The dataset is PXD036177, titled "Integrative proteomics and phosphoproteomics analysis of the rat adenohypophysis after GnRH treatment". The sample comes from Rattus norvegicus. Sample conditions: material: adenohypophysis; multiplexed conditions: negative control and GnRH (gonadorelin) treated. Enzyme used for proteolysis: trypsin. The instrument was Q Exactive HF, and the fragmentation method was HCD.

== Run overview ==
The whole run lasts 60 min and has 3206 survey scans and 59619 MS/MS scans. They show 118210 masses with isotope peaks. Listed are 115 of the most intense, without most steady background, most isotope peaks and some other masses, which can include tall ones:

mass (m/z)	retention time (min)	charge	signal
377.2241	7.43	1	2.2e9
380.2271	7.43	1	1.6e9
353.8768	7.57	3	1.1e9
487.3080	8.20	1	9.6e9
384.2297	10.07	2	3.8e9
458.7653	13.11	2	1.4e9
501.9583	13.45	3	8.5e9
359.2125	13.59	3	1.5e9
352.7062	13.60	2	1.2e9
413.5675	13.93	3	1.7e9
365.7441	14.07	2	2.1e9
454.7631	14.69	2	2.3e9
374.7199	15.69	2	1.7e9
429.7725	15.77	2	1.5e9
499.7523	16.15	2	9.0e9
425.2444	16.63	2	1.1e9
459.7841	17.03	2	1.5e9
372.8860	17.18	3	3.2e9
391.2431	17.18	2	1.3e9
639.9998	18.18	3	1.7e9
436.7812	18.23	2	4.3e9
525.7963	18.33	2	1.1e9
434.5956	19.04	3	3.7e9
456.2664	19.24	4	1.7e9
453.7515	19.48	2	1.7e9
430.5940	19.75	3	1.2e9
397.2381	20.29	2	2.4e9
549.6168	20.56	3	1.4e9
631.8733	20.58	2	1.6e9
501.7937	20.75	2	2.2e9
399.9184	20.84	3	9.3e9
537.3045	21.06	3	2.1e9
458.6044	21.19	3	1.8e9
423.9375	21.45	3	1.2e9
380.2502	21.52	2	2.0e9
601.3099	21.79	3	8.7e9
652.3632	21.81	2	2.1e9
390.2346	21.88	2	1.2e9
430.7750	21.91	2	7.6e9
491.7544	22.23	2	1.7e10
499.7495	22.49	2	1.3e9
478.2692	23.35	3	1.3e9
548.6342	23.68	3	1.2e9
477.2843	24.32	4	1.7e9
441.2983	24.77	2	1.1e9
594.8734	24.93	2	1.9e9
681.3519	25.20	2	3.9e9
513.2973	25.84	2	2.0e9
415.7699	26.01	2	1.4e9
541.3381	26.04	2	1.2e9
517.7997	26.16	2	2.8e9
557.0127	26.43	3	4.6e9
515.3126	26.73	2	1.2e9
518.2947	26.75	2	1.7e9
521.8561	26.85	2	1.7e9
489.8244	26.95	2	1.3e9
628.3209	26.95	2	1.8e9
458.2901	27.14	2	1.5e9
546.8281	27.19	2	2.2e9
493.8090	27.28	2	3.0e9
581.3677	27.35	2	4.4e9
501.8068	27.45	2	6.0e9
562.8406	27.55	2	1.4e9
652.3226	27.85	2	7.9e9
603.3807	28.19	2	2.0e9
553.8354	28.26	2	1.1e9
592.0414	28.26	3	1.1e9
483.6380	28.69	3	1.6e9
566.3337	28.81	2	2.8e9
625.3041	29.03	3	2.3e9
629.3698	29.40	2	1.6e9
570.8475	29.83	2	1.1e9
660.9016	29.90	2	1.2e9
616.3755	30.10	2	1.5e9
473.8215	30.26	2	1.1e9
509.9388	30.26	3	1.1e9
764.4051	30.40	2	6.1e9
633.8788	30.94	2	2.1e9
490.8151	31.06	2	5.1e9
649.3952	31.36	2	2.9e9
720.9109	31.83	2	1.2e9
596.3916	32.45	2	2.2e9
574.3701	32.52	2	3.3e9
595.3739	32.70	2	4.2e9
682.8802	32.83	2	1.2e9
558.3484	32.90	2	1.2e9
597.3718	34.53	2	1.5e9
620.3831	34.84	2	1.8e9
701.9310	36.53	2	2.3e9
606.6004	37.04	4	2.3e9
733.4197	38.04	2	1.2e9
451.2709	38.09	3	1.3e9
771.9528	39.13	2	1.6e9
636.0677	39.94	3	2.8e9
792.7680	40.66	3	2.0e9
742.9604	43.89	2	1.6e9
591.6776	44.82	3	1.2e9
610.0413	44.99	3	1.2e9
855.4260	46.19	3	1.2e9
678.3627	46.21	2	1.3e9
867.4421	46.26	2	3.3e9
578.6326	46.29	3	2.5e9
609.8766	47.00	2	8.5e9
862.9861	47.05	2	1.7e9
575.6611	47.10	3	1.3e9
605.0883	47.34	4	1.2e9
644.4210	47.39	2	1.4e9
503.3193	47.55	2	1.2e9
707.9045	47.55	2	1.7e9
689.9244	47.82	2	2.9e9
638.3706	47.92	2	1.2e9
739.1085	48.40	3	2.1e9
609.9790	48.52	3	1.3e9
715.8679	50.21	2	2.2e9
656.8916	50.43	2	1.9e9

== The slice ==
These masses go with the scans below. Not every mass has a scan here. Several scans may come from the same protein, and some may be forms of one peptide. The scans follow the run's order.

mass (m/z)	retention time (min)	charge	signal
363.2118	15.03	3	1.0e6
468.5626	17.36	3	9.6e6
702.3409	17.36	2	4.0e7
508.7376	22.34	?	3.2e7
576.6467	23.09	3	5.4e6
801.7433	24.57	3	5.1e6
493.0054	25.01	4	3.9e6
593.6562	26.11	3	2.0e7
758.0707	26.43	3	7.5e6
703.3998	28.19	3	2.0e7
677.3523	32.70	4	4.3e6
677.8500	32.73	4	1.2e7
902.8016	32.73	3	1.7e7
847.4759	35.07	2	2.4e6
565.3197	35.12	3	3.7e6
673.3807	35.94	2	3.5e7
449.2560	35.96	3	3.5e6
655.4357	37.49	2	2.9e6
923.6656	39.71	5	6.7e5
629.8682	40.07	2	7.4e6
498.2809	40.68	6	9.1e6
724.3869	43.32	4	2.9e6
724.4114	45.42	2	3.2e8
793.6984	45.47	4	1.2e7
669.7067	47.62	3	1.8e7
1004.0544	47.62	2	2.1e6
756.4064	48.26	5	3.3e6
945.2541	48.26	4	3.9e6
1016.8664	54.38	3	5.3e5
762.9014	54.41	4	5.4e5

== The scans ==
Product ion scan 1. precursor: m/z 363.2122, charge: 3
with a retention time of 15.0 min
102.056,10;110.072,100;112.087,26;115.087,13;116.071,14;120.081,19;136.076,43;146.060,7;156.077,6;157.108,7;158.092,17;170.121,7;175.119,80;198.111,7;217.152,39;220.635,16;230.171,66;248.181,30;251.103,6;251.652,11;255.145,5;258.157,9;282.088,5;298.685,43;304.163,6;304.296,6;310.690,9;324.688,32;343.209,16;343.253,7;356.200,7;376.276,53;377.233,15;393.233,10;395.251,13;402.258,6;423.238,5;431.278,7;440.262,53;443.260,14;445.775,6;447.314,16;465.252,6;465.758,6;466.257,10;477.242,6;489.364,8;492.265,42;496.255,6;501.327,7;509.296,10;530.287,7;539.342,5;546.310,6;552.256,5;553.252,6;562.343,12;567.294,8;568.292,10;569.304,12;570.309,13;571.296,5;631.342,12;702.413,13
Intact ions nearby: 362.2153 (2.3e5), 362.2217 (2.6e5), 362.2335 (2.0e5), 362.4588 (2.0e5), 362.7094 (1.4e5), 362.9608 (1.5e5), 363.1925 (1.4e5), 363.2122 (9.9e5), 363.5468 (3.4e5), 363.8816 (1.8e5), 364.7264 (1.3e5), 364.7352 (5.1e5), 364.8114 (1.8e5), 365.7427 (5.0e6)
Proposed sequence: [TMT6plex]-FDRPPAR (99%)
Source protein: Serine/arginine-rich splicing factor 7 (Srsf7, A6H9R6)
Peak annotations: 175.119 = y1, 343.209 = y3, 440.262 = y4, 220.635 = y4^2, 298.685 = y5^2, 356.200 = y6^2, 492.265 = b2, 324.688 = b3^2, 157.108 = y1-18, 158.092 = y1-17, 423.238 = y4-17, 631.342 = b3-17, 112.087 = immonium R-17, 120.081 = immonium F, 230.171 = tag ion

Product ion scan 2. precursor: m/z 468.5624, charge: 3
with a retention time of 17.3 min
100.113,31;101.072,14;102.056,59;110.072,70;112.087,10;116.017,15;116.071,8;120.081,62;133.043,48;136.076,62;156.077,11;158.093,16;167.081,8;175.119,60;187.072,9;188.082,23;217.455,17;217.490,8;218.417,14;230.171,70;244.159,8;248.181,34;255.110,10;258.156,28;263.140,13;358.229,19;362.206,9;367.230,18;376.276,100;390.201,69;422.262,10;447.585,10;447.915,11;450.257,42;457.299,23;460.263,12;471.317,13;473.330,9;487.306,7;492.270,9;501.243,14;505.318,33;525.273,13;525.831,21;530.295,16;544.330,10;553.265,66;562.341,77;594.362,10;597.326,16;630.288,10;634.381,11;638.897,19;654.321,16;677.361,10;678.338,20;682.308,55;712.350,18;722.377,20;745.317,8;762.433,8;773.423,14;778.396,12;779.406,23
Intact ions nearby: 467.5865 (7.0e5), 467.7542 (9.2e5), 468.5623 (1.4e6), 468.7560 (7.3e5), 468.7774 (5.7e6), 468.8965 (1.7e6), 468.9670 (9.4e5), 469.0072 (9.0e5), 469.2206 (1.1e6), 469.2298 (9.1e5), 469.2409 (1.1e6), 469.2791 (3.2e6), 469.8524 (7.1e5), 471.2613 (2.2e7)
Proposed sequence: [TMT6plex]-C[Carbamidomethyl]YEC[Carbamidomethyl]GEK[TMT6plex] (99%)
Source protein: Serine/arginine-rich splicing factor 7 (Srsf7, A6H9R6)
Peak annotations: 376.276 = y1, 505.318 = y2, 562.341 = y3, 722.377 = y4, 390.201 = b1, 553.265 = b2, 682.308 = b3, 487.306 = y2-18, 244.159 = y2-18^2, 544.330 = y3-18, 362.206 = a1, 525.273 = a2, 102.056 = immonium E, 133.043 = immonium C(cam), 136.076 = immonium Y, 230.171 = tag ion

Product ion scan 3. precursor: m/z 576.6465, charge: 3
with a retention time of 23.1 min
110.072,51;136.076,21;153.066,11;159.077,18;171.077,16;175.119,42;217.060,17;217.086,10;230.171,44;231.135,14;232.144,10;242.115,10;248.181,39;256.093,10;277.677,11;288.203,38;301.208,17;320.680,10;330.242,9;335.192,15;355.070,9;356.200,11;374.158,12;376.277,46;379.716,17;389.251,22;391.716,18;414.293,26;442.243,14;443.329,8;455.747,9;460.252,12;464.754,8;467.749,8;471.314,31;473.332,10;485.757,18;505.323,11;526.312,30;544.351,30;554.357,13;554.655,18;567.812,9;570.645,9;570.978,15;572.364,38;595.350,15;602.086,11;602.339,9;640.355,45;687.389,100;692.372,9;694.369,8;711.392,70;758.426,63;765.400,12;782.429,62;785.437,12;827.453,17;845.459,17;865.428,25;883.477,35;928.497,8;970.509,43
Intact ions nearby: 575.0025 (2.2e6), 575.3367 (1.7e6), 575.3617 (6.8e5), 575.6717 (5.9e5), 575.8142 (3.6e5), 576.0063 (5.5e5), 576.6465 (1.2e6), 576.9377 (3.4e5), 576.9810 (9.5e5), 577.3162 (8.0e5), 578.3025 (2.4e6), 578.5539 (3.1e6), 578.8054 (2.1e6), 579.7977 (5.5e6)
Proposed sequence: [TMT6plex]-ALGTN[Deamidated]ASTAANHTLR (99%)
Source protein: E3 SUMO-protein ligase RanBP2 (Ranbp2, A0A8I5YC36)
Peak annotations: 175.119 = y1, 288.203 = y2, 389.251 = y3, 526.312 = y4, 640.355 = y5, 320.680 = y5^2, 711.392 = y6, 356.200 = y6^2, 782.429 = y7, 391.716 = y7^2, 883.477 = y8, 442.243 = y8^2, 970.509 = y9, 485.757 = y9^2, 301.208 = b1, 414.293 = b2, 471.314 = b3, 572.364 = b4, 687.389 = b5, 758.426 = b6, 845.459 = b7, 694.369 = y6-17, 765.400 = y7-17, 554.357 = b4-18, 827.453 = b7-18, 928.497 = b8-18, 570.645 = parent-18^3, 159.077 = GT internal, 110.072 = immonium H, 230.171 = tag ion, 570.978 = parent-18^3+i

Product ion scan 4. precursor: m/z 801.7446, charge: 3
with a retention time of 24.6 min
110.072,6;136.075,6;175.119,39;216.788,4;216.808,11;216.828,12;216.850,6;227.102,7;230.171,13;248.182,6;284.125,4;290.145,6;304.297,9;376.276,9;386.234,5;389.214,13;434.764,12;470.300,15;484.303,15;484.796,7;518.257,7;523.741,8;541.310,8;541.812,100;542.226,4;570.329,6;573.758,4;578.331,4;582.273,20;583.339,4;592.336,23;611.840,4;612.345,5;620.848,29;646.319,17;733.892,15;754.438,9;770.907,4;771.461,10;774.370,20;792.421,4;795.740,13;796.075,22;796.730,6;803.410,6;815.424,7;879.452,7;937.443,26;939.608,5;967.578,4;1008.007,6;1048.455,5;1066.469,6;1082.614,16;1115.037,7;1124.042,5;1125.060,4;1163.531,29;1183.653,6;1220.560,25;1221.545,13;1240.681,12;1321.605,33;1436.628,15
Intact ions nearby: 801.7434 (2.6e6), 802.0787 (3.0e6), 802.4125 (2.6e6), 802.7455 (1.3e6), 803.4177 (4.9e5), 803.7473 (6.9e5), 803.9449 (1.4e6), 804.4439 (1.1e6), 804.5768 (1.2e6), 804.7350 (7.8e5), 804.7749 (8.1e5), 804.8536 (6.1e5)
Proposed sequence: [TMT6plex]-RLASGGPVDTGPEYQQEVDR (99%)
Source protein: ATP synthase peripheral stalk subunit F6, mitochondrial (Atp5pf, P21571)
Peak annotations: 175.119 = y1, 290.145 = y2, 389.214 = y3, 518.257 = y4, 646.319 = y5, 774.370 = y6, 937.443 = y7, 1066.469 = y8, 1163.531 = y9, 582.273 = y9^2, 1220.560 = y10, 1321.605 = y11, 1436.628 = y12, 771.461 = b6, 386.234 = b6^2, 434.764 = b7^2, 967.578 = b8, 484.303 = b8^2, 1082.614 = b9, 541.812 = b9^2, 1183.653 = b10, 592.336 = b10^2, 1240.681 = b11, 620.848 = b11^2, 733.892 = b13^2, 815.424 = b14^2, 879.452 = b15^2, 1008.007 = b17^2, 1115.037 = b19^2, 1048.455 = y8-18, 573.758 = y9-17^2, 754.438 = b6-17, 583.339 = b10-18^2, 611.840 = b11-18^2, 612.345 = b11-17^2, 795.740 = parent-18^3, 796.075 = parent-17^3, 227.102 = PE internal, 284.125 = GPE internal, 136.075 = immonium Y, 230.171 = tag ion

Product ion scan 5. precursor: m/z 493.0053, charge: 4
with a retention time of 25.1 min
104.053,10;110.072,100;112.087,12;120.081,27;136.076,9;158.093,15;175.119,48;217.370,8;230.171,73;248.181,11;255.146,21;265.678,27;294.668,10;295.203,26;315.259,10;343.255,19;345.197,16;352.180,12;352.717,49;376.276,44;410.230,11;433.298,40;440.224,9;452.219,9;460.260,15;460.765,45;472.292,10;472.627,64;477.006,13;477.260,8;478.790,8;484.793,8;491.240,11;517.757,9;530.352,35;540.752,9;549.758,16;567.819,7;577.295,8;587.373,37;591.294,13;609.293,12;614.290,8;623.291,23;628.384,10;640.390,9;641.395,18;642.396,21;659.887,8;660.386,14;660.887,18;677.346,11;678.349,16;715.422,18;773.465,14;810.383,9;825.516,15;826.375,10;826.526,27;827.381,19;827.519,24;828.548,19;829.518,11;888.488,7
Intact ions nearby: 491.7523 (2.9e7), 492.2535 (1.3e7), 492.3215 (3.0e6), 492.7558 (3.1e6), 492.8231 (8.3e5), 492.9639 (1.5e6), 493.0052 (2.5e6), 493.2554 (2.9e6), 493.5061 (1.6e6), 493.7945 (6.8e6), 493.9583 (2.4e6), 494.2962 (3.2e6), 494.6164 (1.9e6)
Proposed sequence: [TMT6plex]-RSDDM[Oxidation]FTFHGPGK[TMT6plex] (99%)
Source protein: E3 SUMO-protein ligase RanBP2 (Ranbp2, A0A8I5YC36)
Peak annotations: 376.276 = y1, 433.298 = y2, 530.352 = y3, 265.678 = y3^2, 587.373 = y4, 294.668 = b3^2, 352.180 = b4^2, 549.758 = b7^2, 623.291 = b8^2, 540.752 = b7-18^2, 614.290 = b8-18^2, 477.006 = parent-64^4, 104.053 = immonium M, 110.072 = immonium H, 112.087 = immonium R-17, 120.081 = immonium F, 230.171 = tag ion, 477.260 = parent-64^4+i

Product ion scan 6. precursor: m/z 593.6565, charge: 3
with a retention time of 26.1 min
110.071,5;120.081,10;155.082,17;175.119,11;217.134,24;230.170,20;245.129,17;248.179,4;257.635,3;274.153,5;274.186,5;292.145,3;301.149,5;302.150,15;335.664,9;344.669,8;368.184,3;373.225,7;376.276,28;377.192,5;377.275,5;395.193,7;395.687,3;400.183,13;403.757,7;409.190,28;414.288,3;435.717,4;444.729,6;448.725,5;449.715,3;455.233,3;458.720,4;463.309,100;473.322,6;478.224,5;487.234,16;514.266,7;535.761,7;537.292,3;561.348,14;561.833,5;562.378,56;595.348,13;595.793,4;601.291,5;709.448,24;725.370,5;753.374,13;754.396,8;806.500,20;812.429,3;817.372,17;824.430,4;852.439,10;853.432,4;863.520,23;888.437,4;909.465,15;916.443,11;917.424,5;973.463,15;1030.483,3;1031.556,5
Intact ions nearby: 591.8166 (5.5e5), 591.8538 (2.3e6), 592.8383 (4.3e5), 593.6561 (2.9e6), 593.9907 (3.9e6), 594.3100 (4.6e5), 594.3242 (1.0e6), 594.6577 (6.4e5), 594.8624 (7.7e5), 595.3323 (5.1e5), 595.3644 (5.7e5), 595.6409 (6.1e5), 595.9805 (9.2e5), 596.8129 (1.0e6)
Proposed sequence: [TMT6plex]-M[Oxidation]HSSEVGPFVSK[TMT6plex] (99%)
Source protein: Methylglutaconyl-CoA hydratase, mitochondrial (Auh, F1LU71)
Peak annotations: 376.276 = y1, 463.309 = y2, 562.378 = y3, 709.448 = y4, 806.500 = y5, 403.757 = y5^2, 863.520 = y6, 514.266 = b2, 257.635 = b2^2, 301.149 = b3^2, 344.669 = b4^2, 817.372 = b5, 409.190 = b5^2, 916.443 = b6, 458.720 = b6^2, 973.463 = b7, 487.234 = b7^2, 535.761 = b8^2, 292.145 = b3-18^2, 335.664 = b4-18^2, 753.374 = b5-64, 400.183 = b5-18^2, 852.439 = b6-64, 449.715 = b6-18^2, 909.465 = b7-64, 155.082 = GP internal, 217.134 = PF-28 internal, 245.129 = PF internal, 302.150 = GPF internal, 110.071 = immonium H, 120.081 = immonium F, 230.170 = tag ion

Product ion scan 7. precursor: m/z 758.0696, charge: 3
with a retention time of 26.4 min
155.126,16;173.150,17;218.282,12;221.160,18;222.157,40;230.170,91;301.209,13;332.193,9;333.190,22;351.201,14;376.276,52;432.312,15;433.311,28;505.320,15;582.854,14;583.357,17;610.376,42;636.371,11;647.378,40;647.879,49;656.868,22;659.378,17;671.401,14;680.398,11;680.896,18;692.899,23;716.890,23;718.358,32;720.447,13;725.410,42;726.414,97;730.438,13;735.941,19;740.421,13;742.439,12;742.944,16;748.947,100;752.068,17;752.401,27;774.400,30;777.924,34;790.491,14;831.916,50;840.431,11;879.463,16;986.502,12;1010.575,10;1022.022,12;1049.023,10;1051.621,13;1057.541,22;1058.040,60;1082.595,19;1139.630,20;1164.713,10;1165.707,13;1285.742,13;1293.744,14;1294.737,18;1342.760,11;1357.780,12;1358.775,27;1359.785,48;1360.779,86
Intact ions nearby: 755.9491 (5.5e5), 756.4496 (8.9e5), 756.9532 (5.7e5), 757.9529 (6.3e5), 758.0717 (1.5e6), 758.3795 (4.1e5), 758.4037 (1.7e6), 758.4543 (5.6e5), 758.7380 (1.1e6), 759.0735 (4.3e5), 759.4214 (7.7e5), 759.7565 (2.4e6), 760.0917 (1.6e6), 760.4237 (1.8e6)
Proposed sequence: [TMT6plex]-ANTSDLEK[TMT6plex]DDDAYK[TMT6plex] (99%)
Source protein: E3 SUMO-protein ligase RanBP2 (Ranbp2, A0A8I5YC36)
Peak annotations: 376.276 = y1, 610.376 = y3, 725.410 = y4, 840.431 = y5, 656.868 = y7^2, 777.924 = y9^2, 986.502 = y13^2, 301.209 = b1, 718.358 = b5, 659.378 = b8^2, 716.890 = b9^2, 774.400 = b10^2, 831.916 = b11^2, 752.068 = parent-18^3, 752.401 = parent-17^3, 230.170 = tag ion

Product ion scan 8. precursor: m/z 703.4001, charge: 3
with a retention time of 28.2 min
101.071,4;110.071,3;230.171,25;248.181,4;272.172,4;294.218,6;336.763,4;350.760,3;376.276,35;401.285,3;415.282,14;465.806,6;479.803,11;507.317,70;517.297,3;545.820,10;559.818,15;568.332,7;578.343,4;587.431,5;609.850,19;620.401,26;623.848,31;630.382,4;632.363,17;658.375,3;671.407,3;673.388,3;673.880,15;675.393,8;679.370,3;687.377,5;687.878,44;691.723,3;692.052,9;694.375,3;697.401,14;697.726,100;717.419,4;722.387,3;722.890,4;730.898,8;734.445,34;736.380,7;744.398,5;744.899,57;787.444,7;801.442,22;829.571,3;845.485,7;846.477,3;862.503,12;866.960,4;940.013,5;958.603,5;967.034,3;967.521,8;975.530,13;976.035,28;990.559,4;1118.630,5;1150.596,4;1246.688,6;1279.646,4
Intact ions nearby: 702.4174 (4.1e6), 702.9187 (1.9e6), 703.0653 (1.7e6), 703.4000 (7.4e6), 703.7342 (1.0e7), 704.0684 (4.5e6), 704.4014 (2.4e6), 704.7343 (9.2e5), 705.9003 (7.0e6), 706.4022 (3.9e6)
Proposed sequence: [TMT6plex]-K[TMT6plex]IEEC[Carbamidomethyl]QQNIMK[TMT6plex] (99%)
Source protein: E3 SUMO-protein ligase RanBP2 (Ranbp2, A0A8I5YC36)
Peak annotations: 376.276 = y1, 507.317 = y2, 620.401 = y3, 734.445 = y4, 862.503 = y5, 990.559 = y6, 1150.596 = y7, 1279.646 = y8, 587.431 = b1, 294.218 = b1^2, 350.760 = b2^2, 415.282 = b3^2, 958.603 = b4, 479.803 = b4^2, 1118.630 = b5, 559.818 = b5^2, 1246.688 = b6, 623.848 = b6^2, 687.878 = b7^2, 744.899 = b8^2, 801.442 = b9^2, 866.960 = b10^2, 717.419 = y4-17, 845.485 = y5-17, 679.370 = b7-17^2, 736.380 = b8-17^2, 697.401 = parent-18^3, 697.726 = parent-17^3, 101.071 = immonium Q, 230.171 = tag ion

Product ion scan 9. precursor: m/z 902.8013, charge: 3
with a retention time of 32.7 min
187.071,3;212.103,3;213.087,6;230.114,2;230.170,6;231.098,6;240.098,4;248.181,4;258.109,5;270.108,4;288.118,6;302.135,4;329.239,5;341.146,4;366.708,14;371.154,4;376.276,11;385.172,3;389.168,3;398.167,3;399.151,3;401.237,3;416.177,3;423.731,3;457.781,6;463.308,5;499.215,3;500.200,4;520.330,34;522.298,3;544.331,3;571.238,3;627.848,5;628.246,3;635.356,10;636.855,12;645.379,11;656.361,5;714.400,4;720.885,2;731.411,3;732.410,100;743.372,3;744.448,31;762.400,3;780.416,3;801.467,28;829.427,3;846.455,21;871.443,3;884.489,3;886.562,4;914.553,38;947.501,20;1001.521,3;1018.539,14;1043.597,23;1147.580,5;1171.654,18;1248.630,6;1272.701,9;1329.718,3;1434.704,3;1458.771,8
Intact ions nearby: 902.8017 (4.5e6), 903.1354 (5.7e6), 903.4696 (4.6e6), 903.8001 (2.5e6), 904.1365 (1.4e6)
Proposed sequence: [TMT6plex]-VTNTVGIEQTGETEATNPDGSK[TMT6plex] (99%)
Source protein: E3 SUMO-protein ligase RanBP2 (Ranbp2, A0A8I5YC36)
Peak annotations: 376.276 = y1, 463.308 = y2, 520.330 = y3, 635.356 = y4, 732.410 = y5, 366.708 = y5^2, 846.455 = y6, 423.731 = y6^2, 947.501 = y7, 1018.539 = y8, 1147.580 = y9, 1248.630 = y10, 1434.704 = y12, 329.239 = b1, 544.331 = b3, 645.379 = b4, 744.448 = b5, 801.467 = b6, 914.553 = b7, 1043.597 = b8, 1171.654 = b9, 1272.701 = b10, 1329.718 = b11, 1458.771 = b12, 714.400 = y5-18, 829.427 = y6-17, 1001.521 = y8-17, 886.562 = a7, 187.071 = GE internal, 212.103 = NP internal, 213.087 = PD internal, 230.114 = QT internal, 231.098 = ET internal, 240.098 = EQ-18 internal, 258.109 = EQ internal, 270.108 = PDG internal, 288.118 = TGE internal, 302.135 = TEA internal, 389.168 = TGET internal, 416.177 = EQTG internal, 230.170 = tag ion

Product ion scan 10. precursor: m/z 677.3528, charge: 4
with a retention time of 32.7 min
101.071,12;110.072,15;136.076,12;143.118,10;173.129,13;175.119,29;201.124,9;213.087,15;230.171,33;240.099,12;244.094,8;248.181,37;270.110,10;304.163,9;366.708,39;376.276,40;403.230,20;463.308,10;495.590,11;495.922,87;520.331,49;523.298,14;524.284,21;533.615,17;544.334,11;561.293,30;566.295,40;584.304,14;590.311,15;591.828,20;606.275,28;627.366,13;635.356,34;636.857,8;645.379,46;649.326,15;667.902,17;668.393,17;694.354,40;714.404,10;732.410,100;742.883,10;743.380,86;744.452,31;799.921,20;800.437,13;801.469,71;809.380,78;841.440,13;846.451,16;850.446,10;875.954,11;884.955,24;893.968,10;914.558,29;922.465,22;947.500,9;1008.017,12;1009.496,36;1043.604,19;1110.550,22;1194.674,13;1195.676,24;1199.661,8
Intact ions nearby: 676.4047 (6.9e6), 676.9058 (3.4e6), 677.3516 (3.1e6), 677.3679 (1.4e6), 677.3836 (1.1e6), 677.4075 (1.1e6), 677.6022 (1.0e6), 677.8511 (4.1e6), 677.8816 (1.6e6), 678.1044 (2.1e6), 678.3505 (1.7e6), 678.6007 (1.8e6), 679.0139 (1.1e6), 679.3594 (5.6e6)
Same neutral mass as scan 9, at another charge and at about the same time. Shared peaks include scan 9's y1, y2, y3, y4, y5, y5^2, y6 and y7.
Proposed sequence: [TMT6plex]-VTNTVGIEQTGETEATNPDGSK[TMT6plex] (99%)
Source protein: E3 SUMO-protein ligase RanBP2 (Ranbp2, A0A8I5YC36)
Peak annotations: 376.276 = y1, 463.308 = y2, 520.331 = y3, 635.356 = y4, 732.410 = y5, 366.708 = y5^2, 846.451 = y6, 947.500 = y7, 544.334 = b3, 645.379 = b4, 744.452 = b5, 801.469 = b6, 914.558 = b7, 1043.604 = b8, 714.404 = y5-18, 627.366 = b4-18, 270.110 = PDG internal, 101.071 = immonium Q, 230.171 = tag ion

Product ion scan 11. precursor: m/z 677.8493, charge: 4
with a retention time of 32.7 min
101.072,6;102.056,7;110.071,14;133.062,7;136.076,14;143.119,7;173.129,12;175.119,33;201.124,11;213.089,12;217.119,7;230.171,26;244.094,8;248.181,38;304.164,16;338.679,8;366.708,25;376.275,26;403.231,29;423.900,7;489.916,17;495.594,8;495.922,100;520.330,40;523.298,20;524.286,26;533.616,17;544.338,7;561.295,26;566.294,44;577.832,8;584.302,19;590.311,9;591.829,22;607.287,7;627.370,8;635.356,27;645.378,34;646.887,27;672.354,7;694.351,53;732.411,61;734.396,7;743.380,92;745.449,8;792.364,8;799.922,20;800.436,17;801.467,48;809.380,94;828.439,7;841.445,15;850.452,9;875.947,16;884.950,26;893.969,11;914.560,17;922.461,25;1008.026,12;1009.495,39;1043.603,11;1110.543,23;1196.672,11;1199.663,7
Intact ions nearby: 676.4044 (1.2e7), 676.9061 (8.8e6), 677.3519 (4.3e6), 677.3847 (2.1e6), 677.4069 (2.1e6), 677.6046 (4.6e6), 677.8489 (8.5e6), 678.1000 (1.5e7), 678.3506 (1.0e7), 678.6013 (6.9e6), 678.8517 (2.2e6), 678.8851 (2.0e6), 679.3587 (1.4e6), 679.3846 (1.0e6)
Proposed sequence: [TMT6plex]-VTNTVGIEQTGETEATN[Deamidated]PDGSK[TMT6plex] at M+1 (60%); alternatively [TMT6plex]-VTNTVGIEQ[Deamidated]TGETEATNPDGSK[TMT6plex] at M+1 (30%)
Source protein: E3 SUMO-protein ligase RanBP2 (Ranbp2, A0A8I5YC36)
Peak annotations (best match): 376.275 = y1, 520.330 = y3, 635.356 = y4, 732.411 = y5, 366.708 = y5^2, 645.378 = b4, 801.467 = b6, 914.560 = b7, 1043.603 = b8, 627.370 = b4-18, 101.072 = immonium Q, 102.056 = immonium E, 230.171 = tag ion

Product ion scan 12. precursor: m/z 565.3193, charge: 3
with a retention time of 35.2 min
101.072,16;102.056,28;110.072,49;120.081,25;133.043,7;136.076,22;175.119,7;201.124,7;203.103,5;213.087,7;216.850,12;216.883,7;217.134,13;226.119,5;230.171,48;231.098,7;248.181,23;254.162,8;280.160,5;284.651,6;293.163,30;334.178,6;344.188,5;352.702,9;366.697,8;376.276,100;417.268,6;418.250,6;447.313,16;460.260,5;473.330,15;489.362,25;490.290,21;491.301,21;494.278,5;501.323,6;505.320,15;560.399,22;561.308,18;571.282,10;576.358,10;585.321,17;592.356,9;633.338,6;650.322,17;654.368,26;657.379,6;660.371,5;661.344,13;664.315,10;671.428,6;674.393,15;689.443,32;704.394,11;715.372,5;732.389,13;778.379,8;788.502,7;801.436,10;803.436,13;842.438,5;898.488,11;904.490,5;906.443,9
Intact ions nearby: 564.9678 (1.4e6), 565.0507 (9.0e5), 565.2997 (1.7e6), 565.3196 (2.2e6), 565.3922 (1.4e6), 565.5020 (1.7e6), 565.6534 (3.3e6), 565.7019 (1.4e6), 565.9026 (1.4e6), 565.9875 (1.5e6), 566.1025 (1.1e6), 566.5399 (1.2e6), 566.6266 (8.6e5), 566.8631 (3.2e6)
Proposed sequence: [TMT6plex]-M[Oxidation]IC[Carbamidomethyl]QQVEAIK[TMT6plex] (99%)
Source protein: E3 SUMO-protein ligase RanBP2 (Ranbp2, A0A8I5YC36)
Peak annotations: 376.276 = y1, 489.362 = y2, 560.399 = y3, 689.443 = y4, 788.502 = y5, 490.290 = b2, 650.322 = b3, 778.379 = b4, 906.443 = b5, 671.428 = y4-18, 842.438 = b5-64, 101.072 = immonium Q, 102.056 = immonium E, 133.043 = immonium C(cam), 230.171 = tag ion

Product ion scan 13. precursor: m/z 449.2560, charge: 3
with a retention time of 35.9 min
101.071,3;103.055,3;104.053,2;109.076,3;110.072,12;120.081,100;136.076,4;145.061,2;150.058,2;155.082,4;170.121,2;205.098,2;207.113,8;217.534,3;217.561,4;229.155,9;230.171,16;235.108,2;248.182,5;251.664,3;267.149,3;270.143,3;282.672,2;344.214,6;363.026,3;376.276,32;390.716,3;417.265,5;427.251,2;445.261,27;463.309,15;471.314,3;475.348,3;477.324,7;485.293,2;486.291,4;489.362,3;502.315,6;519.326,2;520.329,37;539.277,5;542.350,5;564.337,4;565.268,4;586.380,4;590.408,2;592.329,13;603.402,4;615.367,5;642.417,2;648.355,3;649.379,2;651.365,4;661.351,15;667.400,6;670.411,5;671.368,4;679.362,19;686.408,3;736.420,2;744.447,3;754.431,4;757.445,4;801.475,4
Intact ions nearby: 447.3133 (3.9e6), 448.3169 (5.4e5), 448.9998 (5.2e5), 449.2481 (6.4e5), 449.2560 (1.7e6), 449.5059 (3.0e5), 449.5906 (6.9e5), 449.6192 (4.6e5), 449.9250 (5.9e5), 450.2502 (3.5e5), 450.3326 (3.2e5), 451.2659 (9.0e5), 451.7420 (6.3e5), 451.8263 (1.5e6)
Proposed sequence: [TMT6plex]-NTFSFGSK[TMT6plex] (99%)
Source protein: E3 SUMO-protein ligase RanBP2 (Ranbp2, A0A8I5YC36)
Peak annotations: 376.276 = y1, 463.309 = y2, 520.329 = y3, 667.400 = y4, 754.431 = y5, 344.214 = b1, 445.261 = b2, 592.329 = b3, 679.362 = b4, 502.315 = y3-18, 251.664 = y3-18^2, 736.420 = y5-18, 427.251 = b2-18, 661.351 = b4-18, 417.265 = a2, 564.337 = a3, 651.365 = a4, 145.061 = GS internal, 205.098 = FG internal, 207.113 = FS-28 internal, 235.108 = FS internal, 120.081 = immonium F, 230.171 = tag ion

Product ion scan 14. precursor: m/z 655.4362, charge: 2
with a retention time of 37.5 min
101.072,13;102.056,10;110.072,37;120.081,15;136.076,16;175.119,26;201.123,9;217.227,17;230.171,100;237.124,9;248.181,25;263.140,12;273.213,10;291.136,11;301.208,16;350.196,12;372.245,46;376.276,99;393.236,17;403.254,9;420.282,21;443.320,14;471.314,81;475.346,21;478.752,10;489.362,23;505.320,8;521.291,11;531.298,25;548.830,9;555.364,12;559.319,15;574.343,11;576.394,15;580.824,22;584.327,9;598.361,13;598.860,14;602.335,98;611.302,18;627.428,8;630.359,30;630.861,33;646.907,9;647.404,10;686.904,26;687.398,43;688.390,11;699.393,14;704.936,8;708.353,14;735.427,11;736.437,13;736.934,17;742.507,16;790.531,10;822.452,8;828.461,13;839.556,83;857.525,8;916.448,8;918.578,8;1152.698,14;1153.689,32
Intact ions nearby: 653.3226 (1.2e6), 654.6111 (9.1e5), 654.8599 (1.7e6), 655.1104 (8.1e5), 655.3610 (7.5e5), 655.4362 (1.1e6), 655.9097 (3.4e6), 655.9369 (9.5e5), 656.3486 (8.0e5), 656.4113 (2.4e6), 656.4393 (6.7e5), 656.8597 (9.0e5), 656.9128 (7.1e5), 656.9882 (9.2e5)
Proposed sequence: [TMT6plex]-AAVPPGVLK[TMT6plex] (99%)
Source protein: Ras-interacting protein 1 (Rasip1, A0A8L2QHS0)
Peak annotations: 376.276 = y1, 489.362 = y2, 742.507 = y5, 839.556 = y6, 420.282 = y6^2, 301.208 = b1, 372.245 = b2, 471.314 = b3, 647.404 = b5-18, 273.213 = a1, 443.320 = a3, 230.171 = tag ion
Further peaks fit a co-eluting peptide: [TMT6plex]-YQTLSLK[TMT6plex] (2+), giving 521.291 = b2, 576.394 = y3, 735.427 = b4, 822.452 = b5, 918.578 = y6

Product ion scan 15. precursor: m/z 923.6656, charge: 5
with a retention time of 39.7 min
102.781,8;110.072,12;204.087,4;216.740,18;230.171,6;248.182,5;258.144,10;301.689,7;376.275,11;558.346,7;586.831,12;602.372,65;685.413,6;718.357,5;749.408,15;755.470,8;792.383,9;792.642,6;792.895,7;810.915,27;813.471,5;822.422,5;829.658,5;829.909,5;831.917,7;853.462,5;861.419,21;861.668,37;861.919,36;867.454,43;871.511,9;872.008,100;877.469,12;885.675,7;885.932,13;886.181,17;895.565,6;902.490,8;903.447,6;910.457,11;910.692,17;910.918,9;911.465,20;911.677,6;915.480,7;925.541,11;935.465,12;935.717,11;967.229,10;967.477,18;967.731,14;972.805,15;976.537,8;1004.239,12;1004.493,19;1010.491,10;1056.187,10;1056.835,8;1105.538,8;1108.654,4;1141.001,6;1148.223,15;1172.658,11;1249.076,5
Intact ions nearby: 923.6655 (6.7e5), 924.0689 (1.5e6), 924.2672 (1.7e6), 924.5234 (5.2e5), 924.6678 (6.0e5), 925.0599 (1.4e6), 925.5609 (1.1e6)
Relative to scan 7, this peptide measures about 2342.10 Da heavier. Recurring here: scan 7's b5, b11^2 and y1.
Proposed sequence: [TMT6plex]-ANTSDLEK[TMT6plex]DDDAYK[TMT6plex]TEDSDDIHFEPVVQM[Oxidation]PEK[TMT6plex] (90%)
Source protein: E3 SUMO-protein ligase RanBP2 (Ranbp2, A0A8I5YC36)
Peak annotations: 376.275 = y1, 602.372 = y3, 301.689 = y3^2, 749.408 = y4, 877.469 = y5, 976.537 = y6, 1172.658 = y8, 586.831 = y8^2, 718.357 = b5, 831.917 = b11^2, 972.805 = b20^3, 1010.491 = b21^3, 1056.187 = b22^3, 1148.223 = b24^3, 685.413 = y4-64, 813.471 = y5-64, 1108.654 = y8-64, 110.072 = immonium H, 230.171 = tag ion

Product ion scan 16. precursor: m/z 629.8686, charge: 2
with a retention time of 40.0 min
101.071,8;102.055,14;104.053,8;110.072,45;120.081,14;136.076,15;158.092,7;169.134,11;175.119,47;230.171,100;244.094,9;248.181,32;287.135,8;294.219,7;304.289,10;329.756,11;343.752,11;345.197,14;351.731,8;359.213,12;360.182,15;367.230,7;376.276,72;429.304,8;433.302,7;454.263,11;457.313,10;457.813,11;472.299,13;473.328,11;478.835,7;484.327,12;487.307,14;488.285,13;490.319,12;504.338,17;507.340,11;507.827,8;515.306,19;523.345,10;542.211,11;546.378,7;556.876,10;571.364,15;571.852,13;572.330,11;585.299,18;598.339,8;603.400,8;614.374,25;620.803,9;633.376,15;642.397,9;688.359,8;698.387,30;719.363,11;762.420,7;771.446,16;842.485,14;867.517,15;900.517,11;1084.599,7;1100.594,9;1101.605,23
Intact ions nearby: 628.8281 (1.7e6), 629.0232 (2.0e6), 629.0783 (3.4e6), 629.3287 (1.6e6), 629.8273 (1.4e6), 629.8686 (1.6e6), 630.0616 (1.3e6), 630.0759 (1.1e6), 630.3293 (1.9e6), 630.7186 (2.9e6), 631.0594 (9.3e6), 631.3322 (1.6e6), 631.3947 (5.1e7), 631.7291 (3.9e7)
Proposed sequence: [TMT6plex]-ELVAEALER (99%)
Source protein: Ras-interacting protein 1 (Rasip1, A0A8L2QHS0)
Peak annotations: 175.119 = y1, 488.285 = y4, 688.359 = y6, 900.517 = y8, 359.213 = b1, 472.299 = b2, 571.364 = b3, 642.397 = b4, 771.446 = b5, 842.485 = b6, 1084.599 = b8, 158.092 = y1-17, 287.135 = y2-17, 102.055 = immonium E, 230.171 = tag ion

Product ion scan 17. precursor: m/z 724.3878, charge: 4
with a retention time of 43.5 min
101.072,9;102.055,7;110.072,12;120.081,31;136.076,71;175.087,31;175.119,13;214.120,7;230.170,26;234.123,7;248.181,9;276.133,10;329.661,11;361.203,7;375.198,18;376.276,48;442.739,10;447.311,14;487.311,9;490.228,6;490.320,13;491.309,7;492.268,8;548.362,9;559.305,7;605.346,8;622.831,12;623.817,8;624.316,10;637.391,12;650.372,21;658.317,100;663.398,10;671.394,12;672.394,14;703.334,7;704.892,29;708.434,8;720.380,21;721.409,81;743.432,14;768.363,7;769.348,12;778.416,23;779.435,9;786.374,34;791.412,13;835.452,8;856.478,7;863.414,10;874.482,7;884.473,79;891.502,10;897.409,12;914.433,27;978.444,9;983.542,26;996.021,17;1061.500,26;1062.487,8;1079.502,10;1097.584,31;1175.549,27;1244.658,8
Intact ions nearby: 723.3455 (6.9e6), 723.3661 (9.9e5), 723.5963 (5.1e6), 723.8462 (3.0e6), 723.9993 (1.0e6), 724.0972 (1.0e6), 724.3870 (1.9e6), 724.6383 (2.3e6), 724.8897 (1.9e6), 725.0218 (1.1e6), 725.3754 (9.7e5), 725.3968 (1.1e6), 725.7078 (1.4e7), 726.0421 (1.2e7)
Proposed sequence: [TMT6plex]-LYVDDSEK[TMT6plex]PLEENLADNDK[TMT6plex] (99%)
Source protein: E3 SUMO-protein ligase RanBP2 (Ranbp2, A0A8I5YC36)
Peak annotations: 376.276 = y1, 491.309 = y2, 605.346 = y3, 720.380 = y4, 791.412 = y5, 835.452 = b5, 704.892 = b8^2, 874.482 = b11^2, 996.021 = b13^2, 102.055 = immonium E, 136.076 = immonium Y, 230.170 = tag ion

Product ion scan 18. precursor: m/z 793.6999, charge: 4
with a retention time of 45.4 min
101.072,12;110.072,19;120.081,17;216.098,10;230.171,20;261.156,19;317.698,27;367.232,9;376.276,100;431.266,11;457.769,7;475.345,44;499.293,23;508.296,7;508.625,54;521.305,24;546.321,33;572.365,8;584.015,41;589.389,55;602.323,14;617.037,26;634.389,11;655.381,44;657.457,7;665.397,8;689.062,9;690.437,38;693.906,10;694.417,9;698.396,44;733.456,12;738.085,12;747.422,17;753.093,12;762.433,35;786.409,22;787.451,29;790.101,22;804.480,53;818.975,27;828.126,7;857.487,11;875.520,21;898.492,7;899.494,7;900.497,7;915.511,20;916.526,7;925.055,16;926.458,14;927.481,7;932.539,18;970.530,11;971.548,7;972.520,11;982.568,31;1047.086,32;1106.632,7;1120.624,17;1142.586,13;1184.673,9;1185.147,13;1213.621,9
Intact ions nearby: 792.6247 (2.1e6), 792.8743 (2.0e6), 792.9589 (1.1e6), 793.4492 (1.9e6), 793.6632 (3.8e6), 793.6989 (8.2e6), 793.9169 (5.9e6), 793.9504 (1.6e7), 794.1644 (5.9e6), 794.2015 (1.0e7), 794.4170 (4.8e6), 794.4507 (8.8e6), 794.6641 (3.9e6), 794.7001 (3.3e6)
Proposed sequence: [TMT6plex]-LGIQTDDK[TMT6plex]GHILVDEFQNTNVK[TMT6plex] (99%)
Source protein: Glutathione reductase (Gsr, P70619)
Peak annotations: 376.276 = y1, 475.345 = y2, 589.389 = y3, 690.437 = y4, 804.480 = y5, 932.539 = y6, 857.487 = b6, 972.520 = b7, 665.397 = b8^2, 693.906 = b9^2, 762.433 = b10^2, 508.625 = b10^3, 818.975 = b11^2, 546.321 = b11^3, 875.520 = b12^2, 584.015 = b12^3, 925.055 = b13^2, 617.037 = b13^3, 982.568 = b14^2, 655.381 = b14^3, 1047.086 = b15^2, 698.396 = b15^3, 1120.624 = b16^2, 747.422 = b16^3, 790.101 = b17^3, 828.126 = b18^3, 572.365 = y3-17, 787.451 = y5-17, 915.511 = y6-17, 457.769 = y6-18^2, 216.098 = NT internal, 101.072 = immonium Q, 110.072 = immonium H, 120.081 = immonium F, 230.171 = tag ion

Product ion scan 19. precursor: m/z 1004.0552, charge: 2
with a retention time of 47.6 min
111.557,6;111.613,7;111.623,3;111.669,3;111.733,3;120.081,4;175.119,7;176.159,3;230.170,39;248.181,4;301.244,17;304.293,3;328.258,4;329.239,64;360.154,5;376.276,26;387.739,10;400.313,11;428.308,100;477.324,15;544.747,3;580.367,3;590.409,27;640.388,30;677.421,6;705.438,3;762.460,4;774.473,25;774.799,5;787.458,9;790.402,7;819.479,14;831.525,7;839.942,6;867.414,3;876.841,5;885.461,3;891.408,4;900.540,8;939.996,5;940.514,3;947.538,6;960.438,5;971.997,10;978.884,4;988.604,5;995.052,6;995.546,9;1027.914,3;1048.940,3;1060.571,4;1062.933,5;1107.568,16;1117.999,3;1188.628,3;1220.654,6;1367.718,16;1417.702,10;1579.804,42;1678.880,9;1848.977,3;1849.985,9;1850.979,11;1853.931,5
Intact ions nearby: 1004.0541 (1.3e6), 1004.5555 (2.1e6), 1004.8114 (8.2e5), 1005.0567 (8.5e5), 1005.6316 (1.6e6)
Proposed sequence: [TMT6plex]-VVPDFIC[Carbamidomethyl]QGGDITK[TMT6plex] (99%)
Source protein: E3 SUMO-protein ligase RanBP2 (Ranbp2, A0A8I5YC36)
Peak annotations: 376.276 = y1, 477.324 = y2, 590.409 = y3, 705.438 = y4, 762.460 = y5, 819.479 = y6, 947.538 = y7, 1107.568 = y8, 1220.654 = y9, 1367.718 = y10, 1579.804 = y12, 790.402 = y12^2, 1678.880 = y13, 839.942 = y13^2, 329.239 = b1, 428.308 = b2, 640.388 = b4, 787.458 = b5, 900.540 = b6, 1060.571 = b7, 1188.628 = b8, 1417.702 = b11, 301.244 = a1, 400.313 = a2, 995.052 = parent-18^2, 995.546 = parent-17^2, 360.154 = PDF internal, 120.081 = immonium F, 230.170 = tag ion

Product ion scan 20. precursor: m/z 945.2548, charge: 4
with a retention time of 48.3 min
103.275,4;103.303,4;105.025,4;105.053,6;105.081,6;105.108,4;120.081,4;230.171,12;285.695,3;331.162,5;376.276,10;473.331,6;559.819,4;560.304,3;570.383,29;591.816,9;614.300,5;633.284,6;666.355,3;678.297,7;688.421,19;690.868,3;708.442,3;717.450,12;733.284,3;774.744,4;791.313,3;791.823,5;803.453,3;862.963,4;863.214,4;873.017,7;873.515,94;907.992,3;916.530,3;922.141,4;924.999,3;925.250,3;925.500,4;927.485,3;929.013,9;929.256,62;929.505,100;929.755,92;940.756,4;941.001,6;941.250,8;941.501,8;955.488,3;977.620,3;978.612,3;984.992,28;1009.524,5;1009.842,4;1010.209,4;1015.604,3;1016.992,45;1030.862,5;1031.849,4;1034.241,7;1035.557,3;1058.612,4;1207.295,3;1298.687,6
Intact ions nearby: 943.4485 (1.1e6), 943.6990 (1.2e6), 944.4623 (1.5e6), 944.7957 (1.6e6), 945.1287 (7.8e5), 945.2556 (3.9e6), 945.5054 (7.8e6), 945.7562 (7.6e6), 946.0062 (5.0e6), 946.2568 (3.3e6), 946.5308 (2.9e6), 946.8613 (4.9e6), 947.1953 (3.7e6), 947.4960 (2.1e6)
Proposed sequence: [TMT6plex]-GEM[Oxidation]DK[TMT6plex]FPTFNFEDPK[TMT6plex]FEVLDK[TMT6plex]PQS (90%)
Source protein: ATP synthase peripheral stalk subunit F6, mitochondrial (Atp5pf, P21571)
Peak annotations: 331.162 = y3, 688.421 = y4, 803.453 = y5, 916.530 = y6, 1015.604 = y7, 873.515 = y11^2, 1298.687 = y18^2, 1034.241 = y20^3, 678.297 = b4, 1035.557 = b5, 591.816 = b6^2, 690.868 = b8^2, 1016.992 = b13^2, 1030.862 = b20^3, 614.300 = b4-64, 929.256 = parent-64^4, 940.756 = parent-18^4, 941.001 = parent-17^4, 120.081 = immonium F, 230.171 = tag ion, 929.505 = parent-64^4+i, 929.755 = parent-64^4+2i, 941.250 = parent-17^4+i, 941.501 = parent-17^4+2i

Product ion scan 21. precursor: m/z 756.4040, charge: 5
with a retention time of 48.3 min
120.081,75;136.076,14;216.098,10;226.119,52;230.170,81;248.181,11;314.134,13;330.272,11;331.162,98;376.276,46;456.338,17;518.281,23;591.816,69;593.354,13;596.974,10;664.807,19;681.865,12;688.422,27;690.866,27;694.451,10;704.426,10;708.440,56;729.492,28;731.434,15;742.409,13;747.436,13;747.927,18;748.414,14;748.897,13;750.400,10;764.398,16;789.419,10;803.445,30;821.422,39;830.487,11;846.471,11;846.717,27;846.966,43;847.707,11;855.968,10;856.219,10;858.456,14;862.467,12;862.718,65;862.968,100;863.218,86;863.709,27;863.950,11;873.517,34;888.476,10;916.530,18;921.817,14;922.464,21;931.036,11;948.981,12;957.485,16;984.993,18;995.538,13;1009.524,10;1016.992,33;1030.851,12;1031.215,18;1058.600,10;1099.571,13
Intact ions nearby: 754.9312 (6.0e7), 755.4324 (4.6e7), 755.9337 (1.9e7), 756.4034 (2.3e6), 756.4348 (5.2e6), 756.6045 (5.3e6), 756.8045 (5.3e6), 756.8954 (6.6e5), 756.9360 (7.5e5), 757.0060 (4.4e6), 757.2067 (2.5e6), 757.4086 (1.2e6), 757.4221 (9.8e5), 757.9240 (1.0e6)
The same neutral mass as scan 20, in a different charge state and at about the same time. The peaks in common include scan 20's b8^2, b13^2, b20^3, y3, y4, y5, y6 and y11^2.
Proposed sequence: [TMT6plex]-GEM[Oxidation]DK[TMT6plex]FPTFNFEDPK[TMT6plex]FEVLDK[TMT6plex]PQS (99%)
Source protein: ATP synthase peripheral stalk subunit F6, mitochondrial (Atp5pf, P21571)
Peak annotations: 331.162 = y3, 688.422 = y4, 803.445 = y5, 916.530 = y6, 873.517 = y11^2, 931.036 = y12^2, 995.538 = y13^2, 518.281 = b5^2, 591.816 = b6^2, 690.866 = b8^2, 764.398 = b9^2, 821.422 = b10^2, 1016.992 = b13^2, 1030.851 = b20^3, 216.098 = y2-18, 314.134 = y3-17, 681.865 = b8-18^2, 731.434 = PK[TMT6plex]FE internal, 120.081 = immonium F, 230.170 = tag ion

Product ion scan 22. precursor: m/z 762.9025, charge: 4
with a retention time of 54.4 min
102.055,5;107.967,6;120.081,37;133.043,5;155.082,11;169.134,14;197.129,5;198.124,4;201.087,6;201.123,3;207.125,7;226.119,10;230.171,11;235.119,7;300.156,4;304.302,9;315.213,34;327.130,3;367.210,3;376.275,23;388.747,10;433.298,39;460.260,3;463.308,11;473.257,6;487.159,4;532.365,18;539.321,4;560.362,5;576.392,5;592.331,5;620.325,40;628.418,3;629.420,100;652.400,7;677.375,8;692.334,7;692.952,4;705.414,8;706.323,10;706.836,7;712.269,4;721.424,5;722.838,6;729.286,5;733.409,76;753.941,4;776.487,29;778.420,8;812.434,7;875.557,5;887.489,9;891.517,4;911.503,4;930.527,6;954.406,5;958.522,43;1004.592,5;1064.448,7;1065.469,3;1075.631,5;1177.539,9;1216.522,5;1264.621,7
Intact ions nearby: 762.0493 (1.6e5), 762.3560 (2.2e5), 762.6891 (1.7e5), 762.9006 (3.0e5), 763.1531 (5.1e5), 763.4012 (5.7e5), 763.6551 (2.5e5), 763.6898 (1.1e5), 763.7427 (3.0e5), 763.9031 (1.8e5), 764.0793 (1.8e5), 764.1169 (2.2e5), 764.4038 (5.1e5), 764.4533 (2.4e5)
Proposed sequence: [TMT6plex]-ENFLPGAPDNC[Carbamidomethyl]LESSLAEVFPVGK[TMT6plex] (99%)
Source protein: Fructose-2,6-bisphosphatase TIGAR (Tigar, A0A0G2K8S8)
Peak annotations: 376.275 = y1, 433.298 = y2, 532.365 = y3, 629.420 = y4, 315.213 = y4^2, 776.487 = y5, 388.747 = y5^2, 875.557 = y6, 1004.592 = y7, 1075.631 = y8, 473.257 = b2, 620.325 = b3, 733.409 = b4, 887.489 = b6, 958.522 = b7, 592.331 = a3, 705.414 = a4, 930.527 = a7, 155.082 = PG internal, 169.134 = PV-28 internal, 197.129 = PV internal, 201.087 = AE internal, 201.123 = SL internal, 226.119 = PGA internal, 300.156 = AEV internal, 327.130 = PDN internal, 487.159 = PDNC[Carbamidomethyl] internal, 729.286 = PDNC[Carbamidomethyl]LE internal, 102.055 = immonium E, 120.081 = immonium F, 133.043 = immonium C(cam), 230.171 = tag ion

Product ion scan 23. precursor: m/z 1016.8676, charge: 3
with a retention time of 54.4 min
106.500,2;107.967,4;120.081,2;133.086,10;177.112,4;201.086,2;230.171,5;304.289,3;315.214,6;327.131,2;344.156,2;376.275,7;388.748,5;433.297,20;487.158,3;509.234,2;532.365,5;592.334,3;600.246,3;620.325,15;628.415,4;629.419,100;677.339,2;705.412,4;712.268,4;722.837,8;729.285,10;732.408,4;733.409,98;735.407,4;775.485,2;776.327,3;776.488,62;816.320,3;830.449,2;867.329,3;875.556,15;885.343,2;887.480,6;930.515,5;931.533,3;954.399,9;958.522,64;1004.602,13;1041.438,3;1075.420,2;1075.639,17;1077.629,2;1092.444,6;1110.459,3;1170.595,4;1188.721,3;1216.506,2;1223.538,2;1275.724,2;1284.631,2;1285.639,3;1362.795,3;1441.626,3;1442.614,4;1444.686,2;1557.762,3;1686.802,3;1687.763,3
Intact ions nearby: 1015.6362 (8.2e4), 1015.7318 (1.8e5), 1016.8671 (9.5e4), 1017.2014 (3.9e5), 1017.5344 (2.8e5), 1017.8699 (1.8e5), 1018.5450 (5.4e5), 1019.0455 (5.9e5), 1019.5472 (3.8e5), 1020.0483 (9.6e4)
Same neutral mass as scan 22, at another charge and at about the same time. Shared peaks include scan 22's y3, y4, y4^2, y5, y5^2, y6, y7 and y8.
Proposed sequence: [TMT6plex]-ENFLPGAPDNC[Carbamidomethyl]LESSLAEVFPVGK[TMT6plex] (99%)
Source protein: Fructose-2,6-bisphosphatase TIGAR (Tigar, A0A0G2K8S8)
Peak annotations: 376.275 = y1, 433.297 = y2, 532.365 = y3, 629.419 = y4, 315.214 = y4^2, 776.488 = y5, 388.748 = y5^2, 875.556 = y6, 1004.602 = y7, 1075.639 = y8, 1188.721 = y9, 1362.795 = y11, 620.325 = b3, 733.409 = b4, 887.480 = b6, 958.522 = b7, 1170.595 = b9, 1284.631 = b10, 1444.686 = b11, 1557.762 = b12, 1686.802 = b13, 592.334 = a3, 705.412 = a4, 201.086 = AE internal, 327.131 = PDN internal, 487.158 = PDNC[Carbamidomethyl] internal, 600.246 = PDNC[Carbamidomethyl]L internal, 729.285 = PDNC[Carbamidomethyl]LE internal, 120.081 = immonium F, 230.171 = tag ion, 1285.639 = b10+i

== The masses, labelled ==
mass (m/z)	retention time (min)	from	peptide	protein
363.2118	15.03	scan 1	[TMT6plex]-FDRPPAR	Srsf7
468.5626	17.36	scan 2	[TMT6plex]-C[Carbamidomethyl]YEC[Carbamidomethyl]GEK[TMT6plex]	Srsf7
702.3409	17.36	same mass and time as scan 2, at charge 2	[TMT6plex]-C[Carbamidomethyl]YEC[Carbamidomethyl]GEK[TMT6plex]	Srsf7
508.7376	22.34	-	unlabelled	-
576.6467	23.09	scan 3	[TMT6plex]-ALGTN[Deamidated]ASTAANHTLR	Ranbp2
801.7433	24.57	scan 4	[TMT6plex]-RLASGGPVDTGPEYQQEVDR	Atp5pf
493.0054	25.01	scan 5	[TMT6plex]-RSDDM[Oxidation]FTFHGPGK[TMT6plex]	Ranbp2
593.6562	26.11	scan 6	[TMT6plex]-M[Oxidation]HSSEVGPFVSK[TMT6plex]	Auh
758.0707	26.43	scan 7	[TMT6plex]-ANTSDLEK[TMT6plex]DDDAYK[TMT6plex]	Ranbp2
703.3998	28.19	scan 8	[TMT6plex]-K[TMT6plex]IEEC[Carbamidomethyl]QQNIMK[TMT6plex]	Ranbp2
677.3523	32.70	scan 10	[TMT6plex]-VTNTVGIEQTGETEATNPDGSK[TMT6plex]	Ranbp2
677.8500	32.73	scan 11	[TMT6plex]-VTNTVGIEQTGETEATN[Deamidated]PDGSK[TMT6plex] at M+1 (uncertain)	Ranbp2
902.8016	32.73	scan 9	[TMT6plex]-VTNTVGIEQTGETEATNPDGSK[TMT6plex]	Ranbp2
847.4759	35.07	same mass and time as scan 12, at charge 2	[TMT6plex]-M[Oxidation]IC[Carbamidomethyl]QQVEAIK[TMT6plex]	Ranbp2
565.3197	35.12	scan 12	[TMT6plex]-M[Oxidation]IC[Carbamidomethyl]QQVEAIK[TMT6plex]	Ranbp2
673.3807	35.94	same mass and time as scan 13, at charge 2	[TMT6plex]-NTFSFGSK[TMT6plex]	Ranbp2
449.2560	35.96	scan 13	[TMT6plex]-NTFSFGSK[TMT6plex]	Ranbp2
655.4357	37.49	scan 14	[TMT6plex]-AAVPPGVLK[TMT6plex]	Rasip1
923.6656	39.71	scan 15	[TMT6plex]-ANTSDLEK[TMT6plex]DDDAYK[TMT6plex]TEDSDDIHFEPVVQM[Oxidation]PEK[TMT6plex]	Ranbp2
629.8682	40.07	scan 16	[TMT6plex]-ELVAEALER	Rasip1
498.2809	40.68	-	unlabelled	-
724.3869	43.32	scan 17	[TMT6plex]-LYVDDSEK[TMT6plex]PLEENLADNDK[TMT6plex]	Ranbp2
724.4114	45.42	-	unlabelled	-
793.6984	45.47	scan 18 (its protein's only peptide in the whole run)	[TMT6plex]-LGIQTDDK[TMT6plex]GHILVDEFQNTNVK[TMT6plex]	Gsr (rests on one peptide)
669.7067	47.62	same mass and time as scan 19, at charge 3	[TMT6plex]-VVPDFIC[Carbamidomethyl]QGGDITK[TMT6plex]	Ranbp2
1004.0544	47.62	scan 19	[TMT6plex]-VVPDFIC[Carbamidomethyl]QGGDITK[TMT6plex]	Ranbp2
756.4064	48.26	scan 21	[TMT6plex]-GEM[Oxidation]DK[TMT6plex]FPTFNFEDPK[TMT6plex]FEVLDK[TMT6plex]PQS	Atp5pf
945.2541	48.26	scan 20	[TMT6plex]-GEM[Oxidation]DK[TMT6plex]FPTFNFEDPK[TMT6plex]FEVLDK[TMT6plex]PQS	Atp5pf
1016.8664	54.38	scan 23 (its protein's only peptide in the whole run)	[TMT6plex]-ENFLPGAPDNC[Carbamidomethyl]LESSLAEVFPVGK[TMT6plex]	Tigar (rests on one peptide)
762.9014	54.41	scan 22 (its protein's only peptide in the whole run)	[TMT6plex]-ENFLPGAPDNC[Carbamidomethyl]LESSLAEVFPVGK[TMT6plex]	Tigar (rests on one peptide)

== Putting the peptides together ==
- Scans 1 and 2: 2 peptides of Serine/arginine-rich splicing factor 7 (Srsf7, A6H9R6). These scans cover residues 91-97 and 106-112 of its 238 residues.
- Scans 3, 5, 7, 8, 9, 10, 11, 12, 13, 15, 17 and 19: 10 peptides of E3 SUMO-protein ligase RanBP2 (Ranbp2, A0A8I5YC36). These scans cover residues 813-822, 1095-1102, 1121-1133, 1301-1315, 1866-1897, 2586-2604, 2667-2688, 2926-2936 and 3006-3019 of its 3114 residues.
- Scans 4, 20 and 21: 2 peptides of ATP synthase peripheral stalk subunit F6, mitochondrial (Atp5pf, P21571). These scans cover residues 54-73 and 85-108 of its 108 residues.
- Scans 14 and 16: 2 peptides of Ras-interacting protein 1 (Rasip1, A0A8L2QHS0). These scans cover residues 137-145 and 170-178 of its 960 residues.